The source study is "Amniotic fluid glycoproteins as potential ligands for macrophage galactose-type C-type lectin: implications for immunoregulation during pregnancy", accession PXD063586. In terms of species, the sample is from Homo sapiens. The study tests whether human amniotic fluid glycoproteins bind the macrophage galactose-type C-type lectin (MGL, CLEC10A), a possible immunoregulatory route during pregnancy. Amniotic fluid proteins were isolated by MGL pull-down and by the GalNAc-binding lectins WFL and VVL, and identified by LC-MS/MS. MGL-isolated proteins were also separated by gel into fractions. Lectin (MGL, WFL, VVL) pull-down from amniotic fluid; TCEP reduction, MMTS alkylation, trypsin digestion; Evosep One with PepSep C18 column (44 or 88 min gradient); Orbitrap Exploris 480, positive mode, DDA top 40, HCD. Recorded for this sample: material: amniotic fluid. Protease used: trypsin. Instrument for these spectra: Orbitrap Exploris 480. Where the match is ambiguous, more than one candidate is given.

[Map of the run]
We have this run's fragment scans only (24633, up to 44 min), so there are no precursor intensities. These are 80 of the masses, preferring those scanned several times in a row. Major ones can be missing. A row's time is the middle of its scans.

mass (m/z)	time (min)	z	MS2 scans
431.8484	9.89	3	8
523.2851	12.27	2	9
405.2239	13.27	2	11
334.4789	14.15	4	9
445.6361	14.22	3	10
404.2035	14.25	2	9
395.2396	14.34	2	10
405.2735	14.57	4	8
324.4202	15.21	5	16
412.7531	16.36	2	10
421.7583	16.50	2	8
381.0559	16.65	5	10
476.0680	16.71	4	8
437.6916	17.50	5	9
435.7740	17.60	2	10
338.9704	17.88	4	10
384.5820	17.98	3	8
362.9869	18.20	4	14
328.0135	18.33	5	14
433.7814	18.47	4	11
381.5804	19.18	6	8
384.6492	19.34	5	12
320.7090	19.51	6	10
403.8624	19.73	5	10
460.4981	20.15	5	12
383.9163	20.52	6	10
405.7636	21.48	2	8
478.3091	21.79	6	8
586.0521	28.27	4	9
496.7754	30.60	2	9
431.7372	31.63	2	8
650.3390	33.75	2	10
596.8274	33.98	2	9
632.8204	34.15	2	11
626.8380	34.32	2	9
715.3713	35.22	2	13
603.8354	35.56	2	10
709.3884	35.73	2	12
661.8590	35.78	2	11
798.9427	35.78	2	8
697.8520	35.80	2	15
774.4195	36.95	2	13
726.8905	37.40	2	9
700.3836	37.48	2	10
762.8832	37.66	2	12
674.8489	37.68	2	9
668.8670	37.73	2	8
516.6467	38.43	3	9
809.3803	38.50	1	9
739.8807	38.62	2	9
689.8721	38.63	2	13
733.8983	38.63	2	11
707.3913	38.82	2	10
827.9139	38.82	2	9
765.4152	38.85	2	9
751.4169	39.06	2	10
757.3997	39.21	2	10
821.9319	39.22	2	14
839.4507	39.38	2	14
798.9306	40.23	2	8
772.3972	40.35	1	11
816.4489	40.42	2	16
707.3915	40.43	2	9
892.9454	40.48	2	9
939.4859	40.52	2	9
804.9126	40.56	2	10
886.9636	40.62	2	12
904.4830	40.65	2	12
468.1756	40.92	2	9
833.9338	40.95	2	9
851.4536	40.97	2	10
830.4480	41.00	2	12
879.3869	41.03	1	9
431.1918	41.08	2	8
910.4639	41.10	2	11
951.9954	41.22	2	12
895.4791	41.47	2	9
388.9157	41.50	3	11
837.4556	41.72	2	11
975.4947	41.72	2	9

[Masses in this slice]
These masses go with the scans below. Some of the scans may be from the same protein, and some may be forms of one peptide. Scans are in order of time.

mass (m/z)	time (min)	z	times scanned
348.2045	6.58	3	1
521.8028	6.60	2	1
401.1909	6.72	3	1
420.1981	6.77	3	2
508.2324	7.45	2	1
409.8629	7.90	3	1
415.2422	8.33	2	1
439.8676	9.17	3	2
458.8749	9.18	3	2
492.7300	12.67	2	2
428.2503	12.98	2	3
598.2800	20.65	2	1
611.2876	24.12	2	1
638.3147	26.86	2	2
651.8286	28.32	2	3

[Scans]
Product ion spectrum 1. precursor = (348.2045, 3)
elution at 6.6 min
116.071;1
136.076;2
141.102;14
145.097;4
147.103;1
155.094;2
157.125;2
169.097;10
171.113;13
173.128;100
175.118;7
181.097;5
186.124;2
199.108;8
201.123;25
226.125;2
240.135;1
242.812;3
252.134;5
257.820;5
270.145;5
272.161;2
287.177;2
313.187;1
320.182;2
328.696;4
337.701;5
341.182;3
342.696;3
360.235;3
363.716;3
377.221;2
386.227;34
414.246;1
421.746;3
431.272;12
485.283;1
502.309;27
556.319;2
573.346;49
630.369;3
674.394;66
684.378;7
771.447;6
Suggested sequence: SLAPTAAAK(+57.02)R (fairly high, 90%)
Protein: Inter-alpha-trypsin inhibitor heavy chain H2 (ITIH2, P19823)
Annotation: 173.128 (a2); 674.394 (y6); 573.346 (y5); 386.227 (y7++); 502.309 (y4); 201.123 (b2); 141.102 (internal AP-CO); 171.113 (internal PT-CO); 431.272 (y3); 169.097 (internal AP); 199.108 (internal PT); 175.118 (y1); 771.447 (y7); 252.134 (internal APT-H2O); 257.820 (y7+++); 337.701 (y6++); 270.145 (internal APT); 181.097 (internal PT-H2O); 328.696 (y6-H2O++); 421.746 (y8++); 341.182 (internal APTA); 360.235 (y2); 287.177 (y5++); 377.221 (y7-H2O++); 272.161 (b3); 556.319 (y5-NH3); 485.283 (y4-NH3); 414.246 (y3-NH3)

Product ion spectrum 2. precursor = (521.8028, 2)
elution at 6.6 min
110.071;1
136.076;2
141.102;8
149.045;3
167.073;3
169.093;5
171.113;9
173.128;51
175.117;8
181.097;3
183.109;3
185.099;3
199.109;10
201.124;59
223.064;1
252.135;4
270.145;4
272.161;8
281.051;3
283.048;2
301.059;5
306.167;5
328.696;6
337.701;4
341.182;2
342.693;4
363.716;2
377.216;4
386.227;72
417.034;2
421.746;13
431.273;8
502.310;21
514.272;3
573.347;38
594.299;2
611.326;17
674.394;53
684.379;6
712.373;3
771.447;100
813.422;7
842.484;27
Same neutral mass as scan 1, at another charge and at about the same time. Recurring here: scan 1's y3, y4, y5, y6, y6++, y7, y7++ and y8++.
Suggested sequence: SLAPTAAAK(+57.02)R (medium, 75%); else anything else (very low, 25%)
Protein: Inter-alpha-trypsin inhibitor heavy chain H2 (ITIH2, P19823), if the peptide is right
Annotation: 771.447 (y7); 386.227 (y7++); 201.124 (b2); 674.394 (y6); 173.128 (a2); 573.347 (y5); 842.484 (y8); 502.310 (y4); 421.746 (y8++); 199.109 (internal PT); 171.113 (internal PT-CO); 431.273 (y3); 175.117 (y1); 272.161 (b3); 328.696 (y6-H2O++); 270.145 (internal APT); 337.701 (y6++); 252.135 (internal APT-H2O); 181.097 (internal PT-H2O); 341.182 (internal APTA)

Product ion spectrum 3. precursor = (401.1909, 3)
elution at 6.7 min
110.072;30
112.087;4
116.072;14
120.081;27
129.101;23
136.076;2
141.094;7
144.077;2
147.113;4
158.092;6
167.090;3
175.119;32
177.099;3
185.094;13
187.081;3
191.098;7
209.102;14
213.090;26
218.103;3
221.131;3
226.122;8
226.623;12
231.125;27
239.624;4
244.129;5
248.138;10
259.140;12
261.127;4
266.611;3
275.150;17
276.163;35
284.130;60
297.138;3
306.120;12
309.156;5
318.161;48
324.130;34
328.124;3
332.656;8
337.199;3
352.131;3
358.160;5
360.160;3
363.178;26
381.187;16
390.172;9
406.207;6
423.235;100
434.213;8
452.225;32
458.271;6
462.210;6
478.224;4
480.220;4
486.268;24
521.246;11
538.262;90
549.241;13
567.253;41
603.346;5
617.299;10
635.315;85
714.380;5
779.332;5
Suggested sequence: DKHADPDFTR (high, 99%)
Protein: Inter-alpha-trypsin inhibitor heavy chain H2 (ITIH2, P19823)
Annotation: 423.235 (y3); 538.262 (y4); 635.315 (y5); 284.130 (b5++); 318.161 (y5++); 567.253 (b5); 276.163 (y2); 324.130 (internal HAD); 452.225 (b4); 175.119 (y1); 110.072 (Imm-H); 120.081 (Imm-F); 363.178 (b3-H2O); 381.187 (b3); 209.102 (internal HA); 549.241 (b5-H2O); 259.140 (y2-NH3); 617.299 (y5-H2O); 390.172 (b7++); 332.656 (b6++); 434.213 (b4-H2O); 191.098 (b3++); 158.092 (y1-NH3); 406.207 (y3-NH3); 309.156 (y5-H2O++); 244.129 (b2); 779.332 (b7); 112.087 (Imm-R-NH3); 218.103 (b4-NH3++); 337.199 (internal KHA)

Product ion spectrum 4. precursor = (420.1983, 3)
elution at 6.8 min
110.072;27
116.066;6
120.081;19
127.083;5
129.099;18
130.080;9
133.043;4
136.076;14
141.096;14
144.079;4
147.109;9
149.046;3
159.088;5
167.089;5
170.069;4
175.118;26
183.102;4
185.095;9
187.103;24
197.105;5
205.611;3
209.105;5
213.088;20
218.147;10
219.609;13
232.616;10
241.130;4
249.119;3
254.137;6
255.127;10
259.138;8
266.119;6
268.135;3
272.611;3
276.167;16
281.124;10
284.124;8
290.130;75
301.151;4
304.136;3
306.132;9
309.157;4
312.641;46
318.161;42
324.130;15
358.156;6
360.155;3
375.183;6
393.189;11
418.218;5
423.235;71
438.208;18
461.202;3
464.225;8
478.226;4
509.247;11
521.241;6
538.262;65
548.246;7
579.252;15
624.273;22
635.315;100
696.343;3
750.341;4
Relative to scan 3, the neutral mass is about 57.02 Da heavier. Recurring here: that scan's y1, y2, y3, y4, y5 and y5++. Shifted by that mass, divided by the ion's charge: that scan's b2 to 301.151, b3 to 438.208, b3++ to 219.609, b4 to 509.247, b5 to 624.273.
Suggested sequence: (+57.02)-DKHADPDFTR (low, 60%); else DK(+57.02)HADPDFTR (very low, 10%); else anything else (very low, 30%)
Protein: Inter-alpha-trypsin inhibitor heavy chain H2 (ITIH2, P19823), if the peptide is right
Annotation, taking the likeliest candidate: 635.315 (y5); 423.235 (y3); 538.262 (y4); 312.641 (b5++); 318.161 (y5++); 110.072 (Imm-H); 175.118 (y1); 624.273 (b5); 213.088 (internal DP); 120.081 (Imm-F); 438.208 (b3); 276.167 (y2); 324.130 (internal HAD); 219.609 (b3++); 509.247 (b4); 255.127 (b4++); 259.138 (y2-NH3); 284.124 (b2-NH3); 521.241 (y4-NH3); 209.105 (internal HA); 750.341 (y6); 301.151 (b2); 309.157 (y5-H2O++); 360.155 (internal PDF); 461.202 (internal PDFT)

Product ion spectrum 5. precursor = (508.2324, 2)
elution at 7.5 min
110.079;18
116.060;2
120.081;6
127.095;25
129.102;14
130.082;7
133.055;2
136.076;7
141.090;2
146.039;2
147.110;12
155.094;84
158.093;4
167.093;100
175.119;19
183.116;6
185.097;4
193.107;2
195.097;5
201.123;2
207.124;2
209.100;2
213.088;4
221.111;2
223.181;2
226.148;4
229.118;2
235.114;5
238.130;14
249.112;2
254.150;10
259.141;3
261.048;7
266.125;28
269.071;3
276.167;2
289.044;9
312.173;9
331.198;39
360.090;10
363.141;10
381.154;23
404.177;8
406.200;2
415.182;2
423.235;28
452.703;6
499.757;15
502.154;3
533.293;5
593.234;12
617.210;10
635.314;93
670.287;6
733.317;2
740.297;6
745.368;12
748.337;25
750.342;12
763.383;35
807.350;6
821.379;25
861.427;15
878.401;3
Relative to scan 3, the neutral mass is about 186.10 Da lighter. Recurring here: that scan's y1, y2, y3 and y5. Moved by the same mass: that scan's b4 to 266.125 (b2 here), b5 to 381.154 (b3 here), b7 to 593.234 (b5 here).
Suggested sequence: H(+57.02)ADPDFTR (low, 50%); else (+57.02)-HADPDFTR (very low, 25%); else anything else (very low, 25%)
Protein: Inter-alpha-trypsin inhibitor heavy chain H2 (ITIH2, P19823), if the peptide is right
Annotation, taking the likeliest candidate: 167.093 (a1); 635.314 (y5); 266.125 (b2); 423.235 (y3); 821.379 (y7); 381.154 (b3); 175.119 (y1); 238.130 (a2); 593.234 (b5); 750.342 (y6); 363.141 (b3-H2O); 120.081 (Imm-F); 740.297 (b6); 213.088 (internal DP); 158.093 (y1-NH3); 259.141 (y2-NH3); 733.317 (y6-NH3); 276.167 (y2)

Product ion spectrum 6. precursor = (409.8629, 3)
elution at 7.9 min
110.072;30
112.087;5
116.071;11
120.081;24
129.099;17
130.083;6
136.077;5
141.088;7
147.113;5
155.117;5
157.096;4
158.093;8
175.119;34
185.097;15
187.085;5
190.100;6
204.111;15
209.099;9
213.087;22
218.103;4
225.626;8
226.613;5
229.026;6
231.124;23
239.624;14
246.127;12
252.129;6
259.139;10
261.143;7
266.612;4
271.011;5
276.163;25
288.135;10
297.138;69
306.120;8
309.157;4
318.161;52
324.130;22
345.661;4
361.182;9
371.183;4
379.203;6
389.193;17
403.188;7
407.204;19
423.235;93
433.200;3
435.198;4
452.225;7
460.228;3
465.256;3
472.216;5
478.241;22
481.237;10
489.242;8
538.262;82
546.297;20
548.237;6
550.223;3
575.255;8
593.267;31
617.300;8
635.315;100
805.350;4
Against scan 3, this peptide measures about 26.02 Da heavier. The peaks in common include that scan's y1, y2, y3, y4, y5 and y5++. Shifted by that mass, divided by the ion's charge: that scan's b3 to 407.204, b4 to 478.241, b5 to 593.267, b5++ to 297.138, b6++ to 345.661.
Suggested sequence: (+26.02)-DKHADPDFTR (fairly high, 90%)
Protein: Inter-alpha-trypsin inhibitor heavy chain H2 (ITIH2, P19823)
Annotation: 635.315 (y5); 423.235 (y3); 538.262 (y4); 297.138 (b5++); 318.161 (y5++); 175.119 (y1); 593.267 (b5); 110.072 (Imm-H); 276.163 (y2); 120.081 (Imm-F); 213.087 (internal DP); 324.130 (internal HAD); 478.241 (b4); 407.204 (b3); 389.193 (b3-H2O); 239.624 (b4++); 259.139 (y2-NH3); 288.135 (b5-H2O++); 158.093 (y1-NH3); 617.300 (y5-H2O); 575.255 (b5-H2O); 452.225 (internal KHAD); 112.087 (Imm-R-NH3); 345.661 (b6++); 805.350 (b7); 309.157 (y5-H2O++); 460.228 (b4-H2O)

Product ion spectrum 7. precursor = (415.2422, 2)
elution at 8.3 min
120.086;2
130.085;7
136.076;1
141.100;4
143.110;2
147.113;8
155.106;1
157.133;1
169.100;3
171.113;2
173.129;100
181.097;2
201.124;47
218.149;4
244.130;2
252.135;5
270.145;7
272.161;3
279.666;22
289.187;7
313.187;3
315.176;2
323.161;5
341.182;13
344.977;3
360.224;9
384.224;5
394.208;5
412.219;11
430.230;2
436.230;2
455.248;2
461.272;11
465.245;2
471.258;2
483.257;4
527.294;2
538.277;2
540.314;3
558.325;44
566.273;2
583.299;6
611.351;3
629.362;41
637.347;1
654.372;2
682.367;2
Compared with scan 1, this peptide measures about 213.12 Da lighter. Shared peaks include that scan's b2 and b3. Moved by the same mass: that scan's y2 to 147.113 (y1 here), y3 to 218.149 (y2 here), y4 to 289.187 (y3 here), y5 to 360.224 (y4 here), y6 to 461.272 (y5 here).
Suggested sequence: SLAPTAAAK (high, 99%)
Protein: Inter-alpha-trypsin inhibitor heavy chain H2 (ITIH2, P19823)
Annotation: 173.129 (a2); 201.124 (b2); 558.325 (y6); 629.362 (y7); 279.666 (y6++); 341.182 (internal APTA); 461.272 (y5); 412.219 (internal PTAAA); 360.224 (y4); 147.113 (y1); 270.145 (internal APT); 289.187 (y3); 130.085 (y1-NH3); 252.135 (internal APT-H2O); 218.149 (y2); 272.161 (b3); 540.314 (y6-H2O); 611.351 (y7-H2O); 244.130 (internal TAA)

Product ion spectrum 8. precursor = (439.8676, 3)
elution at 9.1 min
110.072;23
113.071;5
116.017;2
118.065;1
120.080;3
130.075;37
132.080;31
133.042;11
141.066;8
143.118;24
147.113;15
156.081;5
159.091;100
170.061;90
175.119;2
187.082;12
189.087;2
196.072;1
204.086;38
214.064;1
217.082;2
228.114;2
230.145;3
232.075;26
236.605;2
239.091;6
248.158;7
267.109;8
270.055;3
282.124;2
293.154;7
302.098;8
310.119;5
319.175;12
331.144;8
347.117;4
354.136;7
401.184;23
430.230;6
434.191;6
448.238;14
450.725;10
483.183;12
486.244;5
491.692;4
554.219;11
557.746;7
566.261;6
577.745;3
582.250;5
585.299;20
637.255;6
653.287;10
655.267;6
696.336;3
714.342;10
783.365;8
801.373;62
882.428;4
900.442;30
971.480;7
Suggested sequence: WC(+57.02)AVSEHEATK (high, 99%)
Protein: Serotransferrin (TF, P02787)
Annotation: 159.091 (Imm-W); 801.373 (y7); 900.442 (y8); 232.075 (internal C(+57.02)A); 110.072 (Imm-H); 585.299 (y5); 147.113 (y1); 448.238 (y4); 483.183 (internal SEHE); 133.042 (Imm-C(cam)); 450.725 (y8++); 714.342 (y6); 331.144 (internal C(+57.02)AV); 783.365 (y7-H2O); 267.109 (internal EH); 971.480 (y9); 293.154 (y5++); 248.158 (y2); 557.746 (y10-NH3++); 434.191 (precursor-NH3+++); 566.261 (y10++); 430.230 (y4-H2O); 486.244 (y9++); 882.428 (y8-H2O); 347.117 (b2); 696.336 (y6-H2O); 217.082 (internal SE); 189.087 (internal SE-CO)

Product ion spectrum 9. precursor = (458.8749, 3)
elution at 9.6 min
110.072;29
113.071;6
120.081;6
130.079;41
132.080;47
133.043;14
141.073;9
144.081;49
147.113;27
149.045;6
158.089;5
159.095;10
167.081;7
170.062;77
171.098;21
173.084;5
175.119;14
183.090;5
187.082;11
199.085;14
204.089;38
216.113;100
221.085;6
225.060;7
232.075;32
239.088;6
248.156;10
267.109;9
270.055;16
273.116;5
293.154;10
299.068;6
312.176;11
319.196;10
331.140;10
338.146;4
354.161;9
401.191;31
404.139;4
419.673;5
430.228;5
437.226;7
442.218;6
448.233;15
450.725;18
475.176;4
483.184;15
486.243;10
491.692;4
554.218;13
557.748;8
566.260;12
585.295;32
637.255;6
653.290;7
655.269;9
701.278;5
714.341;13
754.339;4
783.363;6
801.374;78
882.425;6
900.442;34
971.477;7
Relative to scan 8, the neutral mass is about 57.02 Da heavier. The peaks in common include scan 8's y5++, y6, y7, y8, y8++, y9, y9++ and y10++. Shifted by that mass: scan 8's b2 to 404.139.
Suggested sequence: (+57.02)-WC(+57.02)AVSEHEATK (fairly high, 90%)
Protein: Serotransferrin (TF, P02787)
Annotation: 216.113 (a1); 801.374 (y7); 900.442 (y8); 232.075 (internal C(+57.02)A); 585.295 (y5); 401.191 (y7++); 110.072 (Imm-H); 147.113 (y1); 450.725 (y8++); 483.184 (internal SEHE); 133.043 (Imm-C(cam)); 714.341 (y6); 566.260 (y10++); 319.196 (y3); 486.243 (y9++); 293.154 (y5++); 267.109 (internal EH); 557.748 (y10-NH3++); 971.477 (y9); 783.363 (y7-H2O); 882.425 (y8-H2O); 430.228 (y4-H2O); 475.176 (b3); 338.146 (internal HEA); 404.139 (b2)

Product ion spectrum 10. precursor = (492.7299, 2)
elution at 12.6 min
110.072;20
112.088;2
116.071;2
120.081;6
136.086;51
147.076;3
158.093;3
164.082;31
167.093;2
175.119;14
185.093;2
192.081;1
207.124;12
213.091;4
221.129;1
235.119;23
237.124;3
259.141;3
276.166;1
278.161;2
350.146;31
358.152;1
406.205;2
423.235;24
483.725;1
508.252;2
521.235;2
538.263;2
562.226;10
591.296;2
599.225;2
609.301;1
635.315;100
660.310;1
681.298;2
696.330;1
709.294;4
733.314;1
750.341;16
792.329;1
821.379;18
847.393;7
Relative to scan 6, the neutral mass is about 243.12 Da lighter. The peaks in common include that scan's y1, y2, y3, y4 and y5. Moved by the same mass: that scan's b3 to 164.082 (b1 here), b4 to 235.119 (b2 here), b5 to 350.146 (b3 here), b7 to 562.226 (b5 here).
Suggested sequence: (+26.02)-HADPDFTR (fairly high, 85%); else anything else (very low, 15%)
Protein: Inter-alpha-trypsin inhibitor heavy chain H2 (ITIH2, P19823)
Annotation: 635.315 (y5); 136.086 (a1); 350.146 (b3); 164.082 (b1); 423.235 (y3); 235.119 (b2); 110.072 (Imm-H); 821.379 (y7); 750.341 (y6); 175.119 (y1); 207.124 (a2); 562.226 (b5); 120.081 (Imm-F); 709.294 (b6); 158.093 (y1-NH3); 259.141 (y2-NH3); 681.298 (a6); 112.088 (Imm-R-NH3); 538.263 (y4); 521.235 (y4-NH3); 406.205 (y3-NH3); 792.329 (b7-H2O); 483.725 (precursor-H2O++); 276.166 (y2); 733.314 (y6-NH3)

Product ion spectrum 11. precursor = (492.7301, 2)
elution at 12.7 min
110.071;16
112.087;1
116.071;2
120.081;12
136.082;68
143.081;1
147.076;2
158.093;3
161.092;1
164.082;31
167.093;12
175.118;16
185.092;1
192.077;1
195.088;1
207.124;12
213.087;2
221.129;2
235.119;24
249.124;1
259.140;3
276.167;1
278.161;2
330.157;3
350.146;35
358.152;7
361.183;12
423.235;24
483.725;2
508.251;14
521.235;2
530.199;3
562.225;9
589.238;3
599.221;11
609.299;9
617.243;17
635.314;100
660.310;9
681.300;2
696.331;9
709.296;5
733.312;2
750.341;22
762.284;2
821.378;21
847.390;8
Same precursor as scan 10 and at about the same time. Shared peaks include that scan's b5, b6, y1, y2, y3, y5, y6 and y7.
Suggested sequence: (+26.02)-HADPDFTR (fairly high, 85%); else anything else (very low, 15%)
Protein: Inter-alpha-trypsin inhibitor heavy chain H2 (ITIH2, P19823)
Annotation: 635.314 (y5); 350.146 (b3); 164.082 (b1); 235.119 (b2); 423.235 (y3); 750.341 (y6); 821.378 (y7); 110.071 (Imm-H); 175.118 (y1); 207.124 (a2); 120.081 (Imm-F); 562.225 (b5); 709.296 (b6); 158.093 (y1-NH3); 259.140 (y2-NH3); 213.087 (internal DP); 221.129 (internal FT-CO); 483.725 (precursor-H2O++); 681.300 (a6); 733.312 (y6-NH3); 521.235 (y4-NH3); 249.124 (internal FT); 185.092 (internal DP-CO); 276.167 (y2); 112.087 (Imm-R-NH3)

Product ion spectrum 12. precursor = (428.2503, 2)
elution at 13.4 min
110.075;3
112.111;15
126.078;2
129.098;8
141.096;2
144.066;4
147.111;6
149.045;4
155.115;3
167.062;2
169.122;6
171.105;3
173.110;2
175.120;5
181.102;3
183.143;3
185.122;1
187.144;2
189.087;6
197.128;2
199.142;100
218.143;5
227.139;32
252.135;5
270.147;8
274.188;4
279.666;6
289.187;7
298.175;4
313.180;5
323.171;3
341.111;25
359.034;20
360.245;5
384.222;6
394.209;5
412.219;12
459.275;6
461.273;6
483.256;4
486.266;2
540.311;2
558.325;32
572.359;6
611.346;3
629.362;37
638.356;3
Compared with scan 7, this peptide measures about 26.02 Da heavier. Shared peaks include that scan's y1, y3, y5, y6, y6++ and y7. Moved by the same mass: that scan's b2 to 227.139, b3 to 298.175.
Suggested sequence: (+26.02)-SLAPTAAAK (medium, 70%); else anything else (very low, 30%)
Protein: Inter-alpha-trypsin inhibitor heavy chain H2 (ITIH2, P19823), if the peptide is right
Annotation: 199.142 (a2); 629.362 (y7); 558.325 (y6); 227.139 (b2); 412.219 (internal PTAAA); 270.147 (internal APT); 289.187 (y3); 461.273 (y5); 279.666 (y6++); 147.111 (y1); 252.135 (internal APT-H2O); 298.175 (b3); 638.356 (b7); 611.346 (y7-H2O); 540.311 (y6-H2O)

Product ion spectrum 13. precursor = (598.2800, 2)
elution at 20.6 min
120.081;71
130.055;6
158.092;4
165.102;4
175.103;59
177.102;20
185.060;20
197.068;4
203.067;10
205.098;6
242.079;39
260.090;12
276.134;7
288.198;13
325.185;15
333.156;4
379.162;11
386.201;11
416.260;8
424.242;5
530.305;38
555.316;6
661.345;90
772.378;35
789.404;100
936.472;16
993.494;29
Suggested sequence: DSGFQMNQLR (high, 99%)
Protein: Serotransferrin (TF, P02787)
Annotation: 789.404 (y6); 661.345 (y5); 120.081 (Imm-F); 242.079 (b3-H2O); 530.305 (y4); 772.378 (y6-NH3); 993.494 (y8); 177.102 (internal GF-CO); 936.472 (y7); 260.090 (b3); 203.067 (b2); 416.260 (y3); 276.134 (internal FQ); 205.098 (internal GF); 333.156 (internal GFQ); 158.092 (y1-NH3)

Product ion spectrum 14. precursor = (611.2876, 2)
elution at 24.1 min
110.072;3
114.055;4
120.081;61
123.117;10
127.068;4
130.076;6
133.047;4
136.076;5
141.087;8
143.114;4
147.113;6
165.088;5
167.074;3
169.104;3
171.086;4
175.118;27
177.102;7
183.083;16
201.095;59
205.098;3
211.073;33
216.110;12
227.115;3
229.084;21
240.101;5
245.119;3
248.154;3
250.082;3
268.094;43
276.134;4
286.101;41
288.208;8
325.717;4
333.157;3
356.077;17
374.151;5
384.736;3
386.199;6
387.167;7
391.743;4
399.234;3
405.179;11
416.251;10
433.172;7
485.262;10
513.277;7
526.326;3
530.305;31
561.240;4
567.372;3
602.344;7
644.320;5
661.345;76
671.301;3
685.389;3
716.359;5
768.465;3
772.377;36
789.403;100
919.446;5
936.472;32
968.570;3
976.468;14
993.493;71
Compared with scan 13, this peptide measures about 26.02 Da heavier. Shared peaks include that scan's y4, y5, y6, y7 and y8. Moved by the same mass: that scan's b2 to 229.084, b3 to 286.101.
Suggested sequence: (+26.02)-DSGFQMNQLR (fairly high, 85%); else anything else (very low, 15%)
Protein: Serotransferrin (TF, P02787)
Annotation: 789.403 (y6); 661.345 (y5); 993.493 (y8); 120.081 (Imm-F); 268.094 (b3-H2O); 286.101 (b3); 772.377 (y6-NH3); 211.073 (b2-H2O); 936.472 (y7); 530.305 (y4); 175.118 (y1); 229.084 (b2); 976.468 (y8-NH3); 405.179 (a4); 177.102 (internal GF-CO); 433.172 (b4); 513.277 (y4-NH3); 374.151 (internal QMN); 644.320 (y5-NH3); 919.446 (y7-NH3); 276.134 (internal FQ); 114.055 (a1); 399.234 (y3-NH3); 205.098 (internal GF); 333.157 (internal GFQ)

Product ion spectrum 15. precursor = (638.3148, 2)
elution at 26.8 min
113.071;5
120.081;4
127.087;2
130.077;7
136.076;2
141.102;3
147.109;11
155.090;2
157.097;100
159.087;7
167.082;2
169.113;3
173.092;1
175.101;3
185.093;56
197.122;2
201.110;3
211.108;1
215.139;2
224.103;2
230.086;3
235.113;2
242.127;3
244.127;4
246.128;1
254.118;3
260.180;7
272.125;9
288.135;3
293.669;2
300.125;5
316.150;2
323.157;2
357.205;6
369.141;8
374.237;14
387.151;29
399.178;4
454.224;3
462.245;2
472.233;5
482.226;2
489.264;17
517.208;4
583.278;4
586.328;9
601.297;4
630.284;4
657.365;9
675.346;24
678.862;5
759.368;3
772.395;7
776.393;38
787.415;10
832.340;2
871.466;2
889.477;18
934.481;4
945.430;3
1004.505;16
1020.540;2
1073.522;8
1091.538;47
Suggested sequence: (+26.02)-SASDLTWDNLK (medium, 70%); else anything else (very low, 30%)
Protein: Serotransferrin (TF, P02787), if the peptide is right
Annotation: 157.097 (a2); 185.093 (b2); 1091.538 (y9); 776.393 (y6); 387.151 (b4); 675.346 (y5); 889.477 (y7); 489.264 (y4); 1004.505 (y8); 374.237 (y3); 272.125 (b3); 1073.522 (y9-H2O); 369.141 (b4-H2O); 583.278 (b6-H2O); 244.127 (a3); 517.208 (internal TWDN); 288.135 (internal TW); 759.368 (y6-NH3); 316.150 (internal SDL); 871.466 (y7-H2O); 167.082 (b2-H2O); 482.226 (b5-H2O); 215.139 (internal LT)

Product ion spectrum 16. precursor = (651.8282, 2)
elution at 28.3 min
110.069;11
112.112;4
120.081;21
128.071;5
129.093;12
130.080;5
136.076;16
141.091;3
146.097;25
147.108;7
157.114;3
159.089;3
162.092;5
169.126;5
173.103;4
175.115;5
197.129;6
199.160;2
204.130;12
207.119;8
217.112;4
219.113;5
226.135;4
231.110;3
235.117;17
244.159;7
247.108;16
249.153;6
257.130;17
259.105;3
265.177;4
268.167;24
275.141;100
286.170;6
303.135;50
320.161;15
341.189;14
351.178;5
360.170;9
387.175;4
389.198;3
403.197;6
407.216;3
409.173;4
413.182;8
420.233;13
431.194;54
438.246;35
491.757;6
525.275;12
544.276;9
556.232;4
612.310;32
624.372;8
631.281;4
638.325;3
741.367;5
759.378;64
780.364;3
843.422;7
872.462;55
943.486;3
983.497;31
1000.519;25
Suggested sequence: (+26.02)-EFQLFSSPHGK (fairly high, 90%)
Protein: Serotransferrin (TF, P02787)
Annotation: 275.141 (a2); 759.378 (y7); 872.462 (y8); 431.194 (b3); 303.135 (b2); 438.246 (y4); 612.310 (y6); 983.497 (y9-NH3); 1000.519 (y9); 120.081 (Imm-F); 235.117 (internal PH); 341.189 (y3); 420.233 (y4-H2O); 525.275 (y5); 110.069 (Imm-H); 544.276 (b4); 413.182 (b3-H2O); 491.757 (y9-H2O++); 403.197 (a3); 128.071 (a1); 741.367 (y7-H2O)

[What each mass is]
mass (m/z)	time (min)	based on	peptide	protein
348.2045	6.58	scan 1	SLAPTAAAK(+57.02)R	ITIH2
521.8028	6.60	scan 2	SLAPTAAAK(+57.02)R (uncertain)	ITIH2, if the peptide is right
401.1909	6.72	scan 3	DKHADPDFTR	ITIH2
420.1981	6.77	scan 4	(+57.02)-DKHADPDFTR (uncertain)	ITIH2, if the peptide is right
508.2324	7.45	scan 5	H(+57.02)ADPDFTR (uncertain)	ITIH2, if the peptide is right
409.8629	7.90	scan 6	(+26.02)-DKHADPDFTR	ITIH2
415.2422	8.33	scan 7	SLAPTAAAK	ITIH2
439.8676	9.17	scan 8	WC(+57.02)AVSEHEATK	TF
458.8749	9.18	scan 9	(+57.02)-WC(+57.02)AVSEHEATK	TF
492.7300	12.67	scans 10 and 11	(+26.02)-HADPDFTR	ITIH2
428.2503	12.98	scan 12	(+26.02)-SLAPTAAAK (uncertain)	ITIH2, if the peptide is right
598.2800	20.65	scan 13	DSGFQMNQLR	TF
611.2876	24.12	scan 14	(+26.02)-DSGFQMNQLR	TF
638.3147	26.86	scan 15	(+26.02)-SASDLTWDNLK (uncertain)	TF, if the peptide is right
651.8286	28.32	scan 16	(+26.02)-EFQLFSSPHGK	TF

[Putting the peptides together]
- Scans 1, 3, 6, 7, 10 and 11: 4 peptides of Inter-alpha-trypsin inhibitor heavy chain H2 (ITIH2, P19823). These scans cover residues 572-581 and 597-606 of its 946 residues. Scans 2, 4, 5 and 12 may belong here too.
- Scans 8, 9, 13, 14 and 16: 3 peptides of Serotransferrin (TF, P02787). These scans cover residues 27-37, 123-132 and 300-310 of its 698 residues. Scan 15 may belong here too.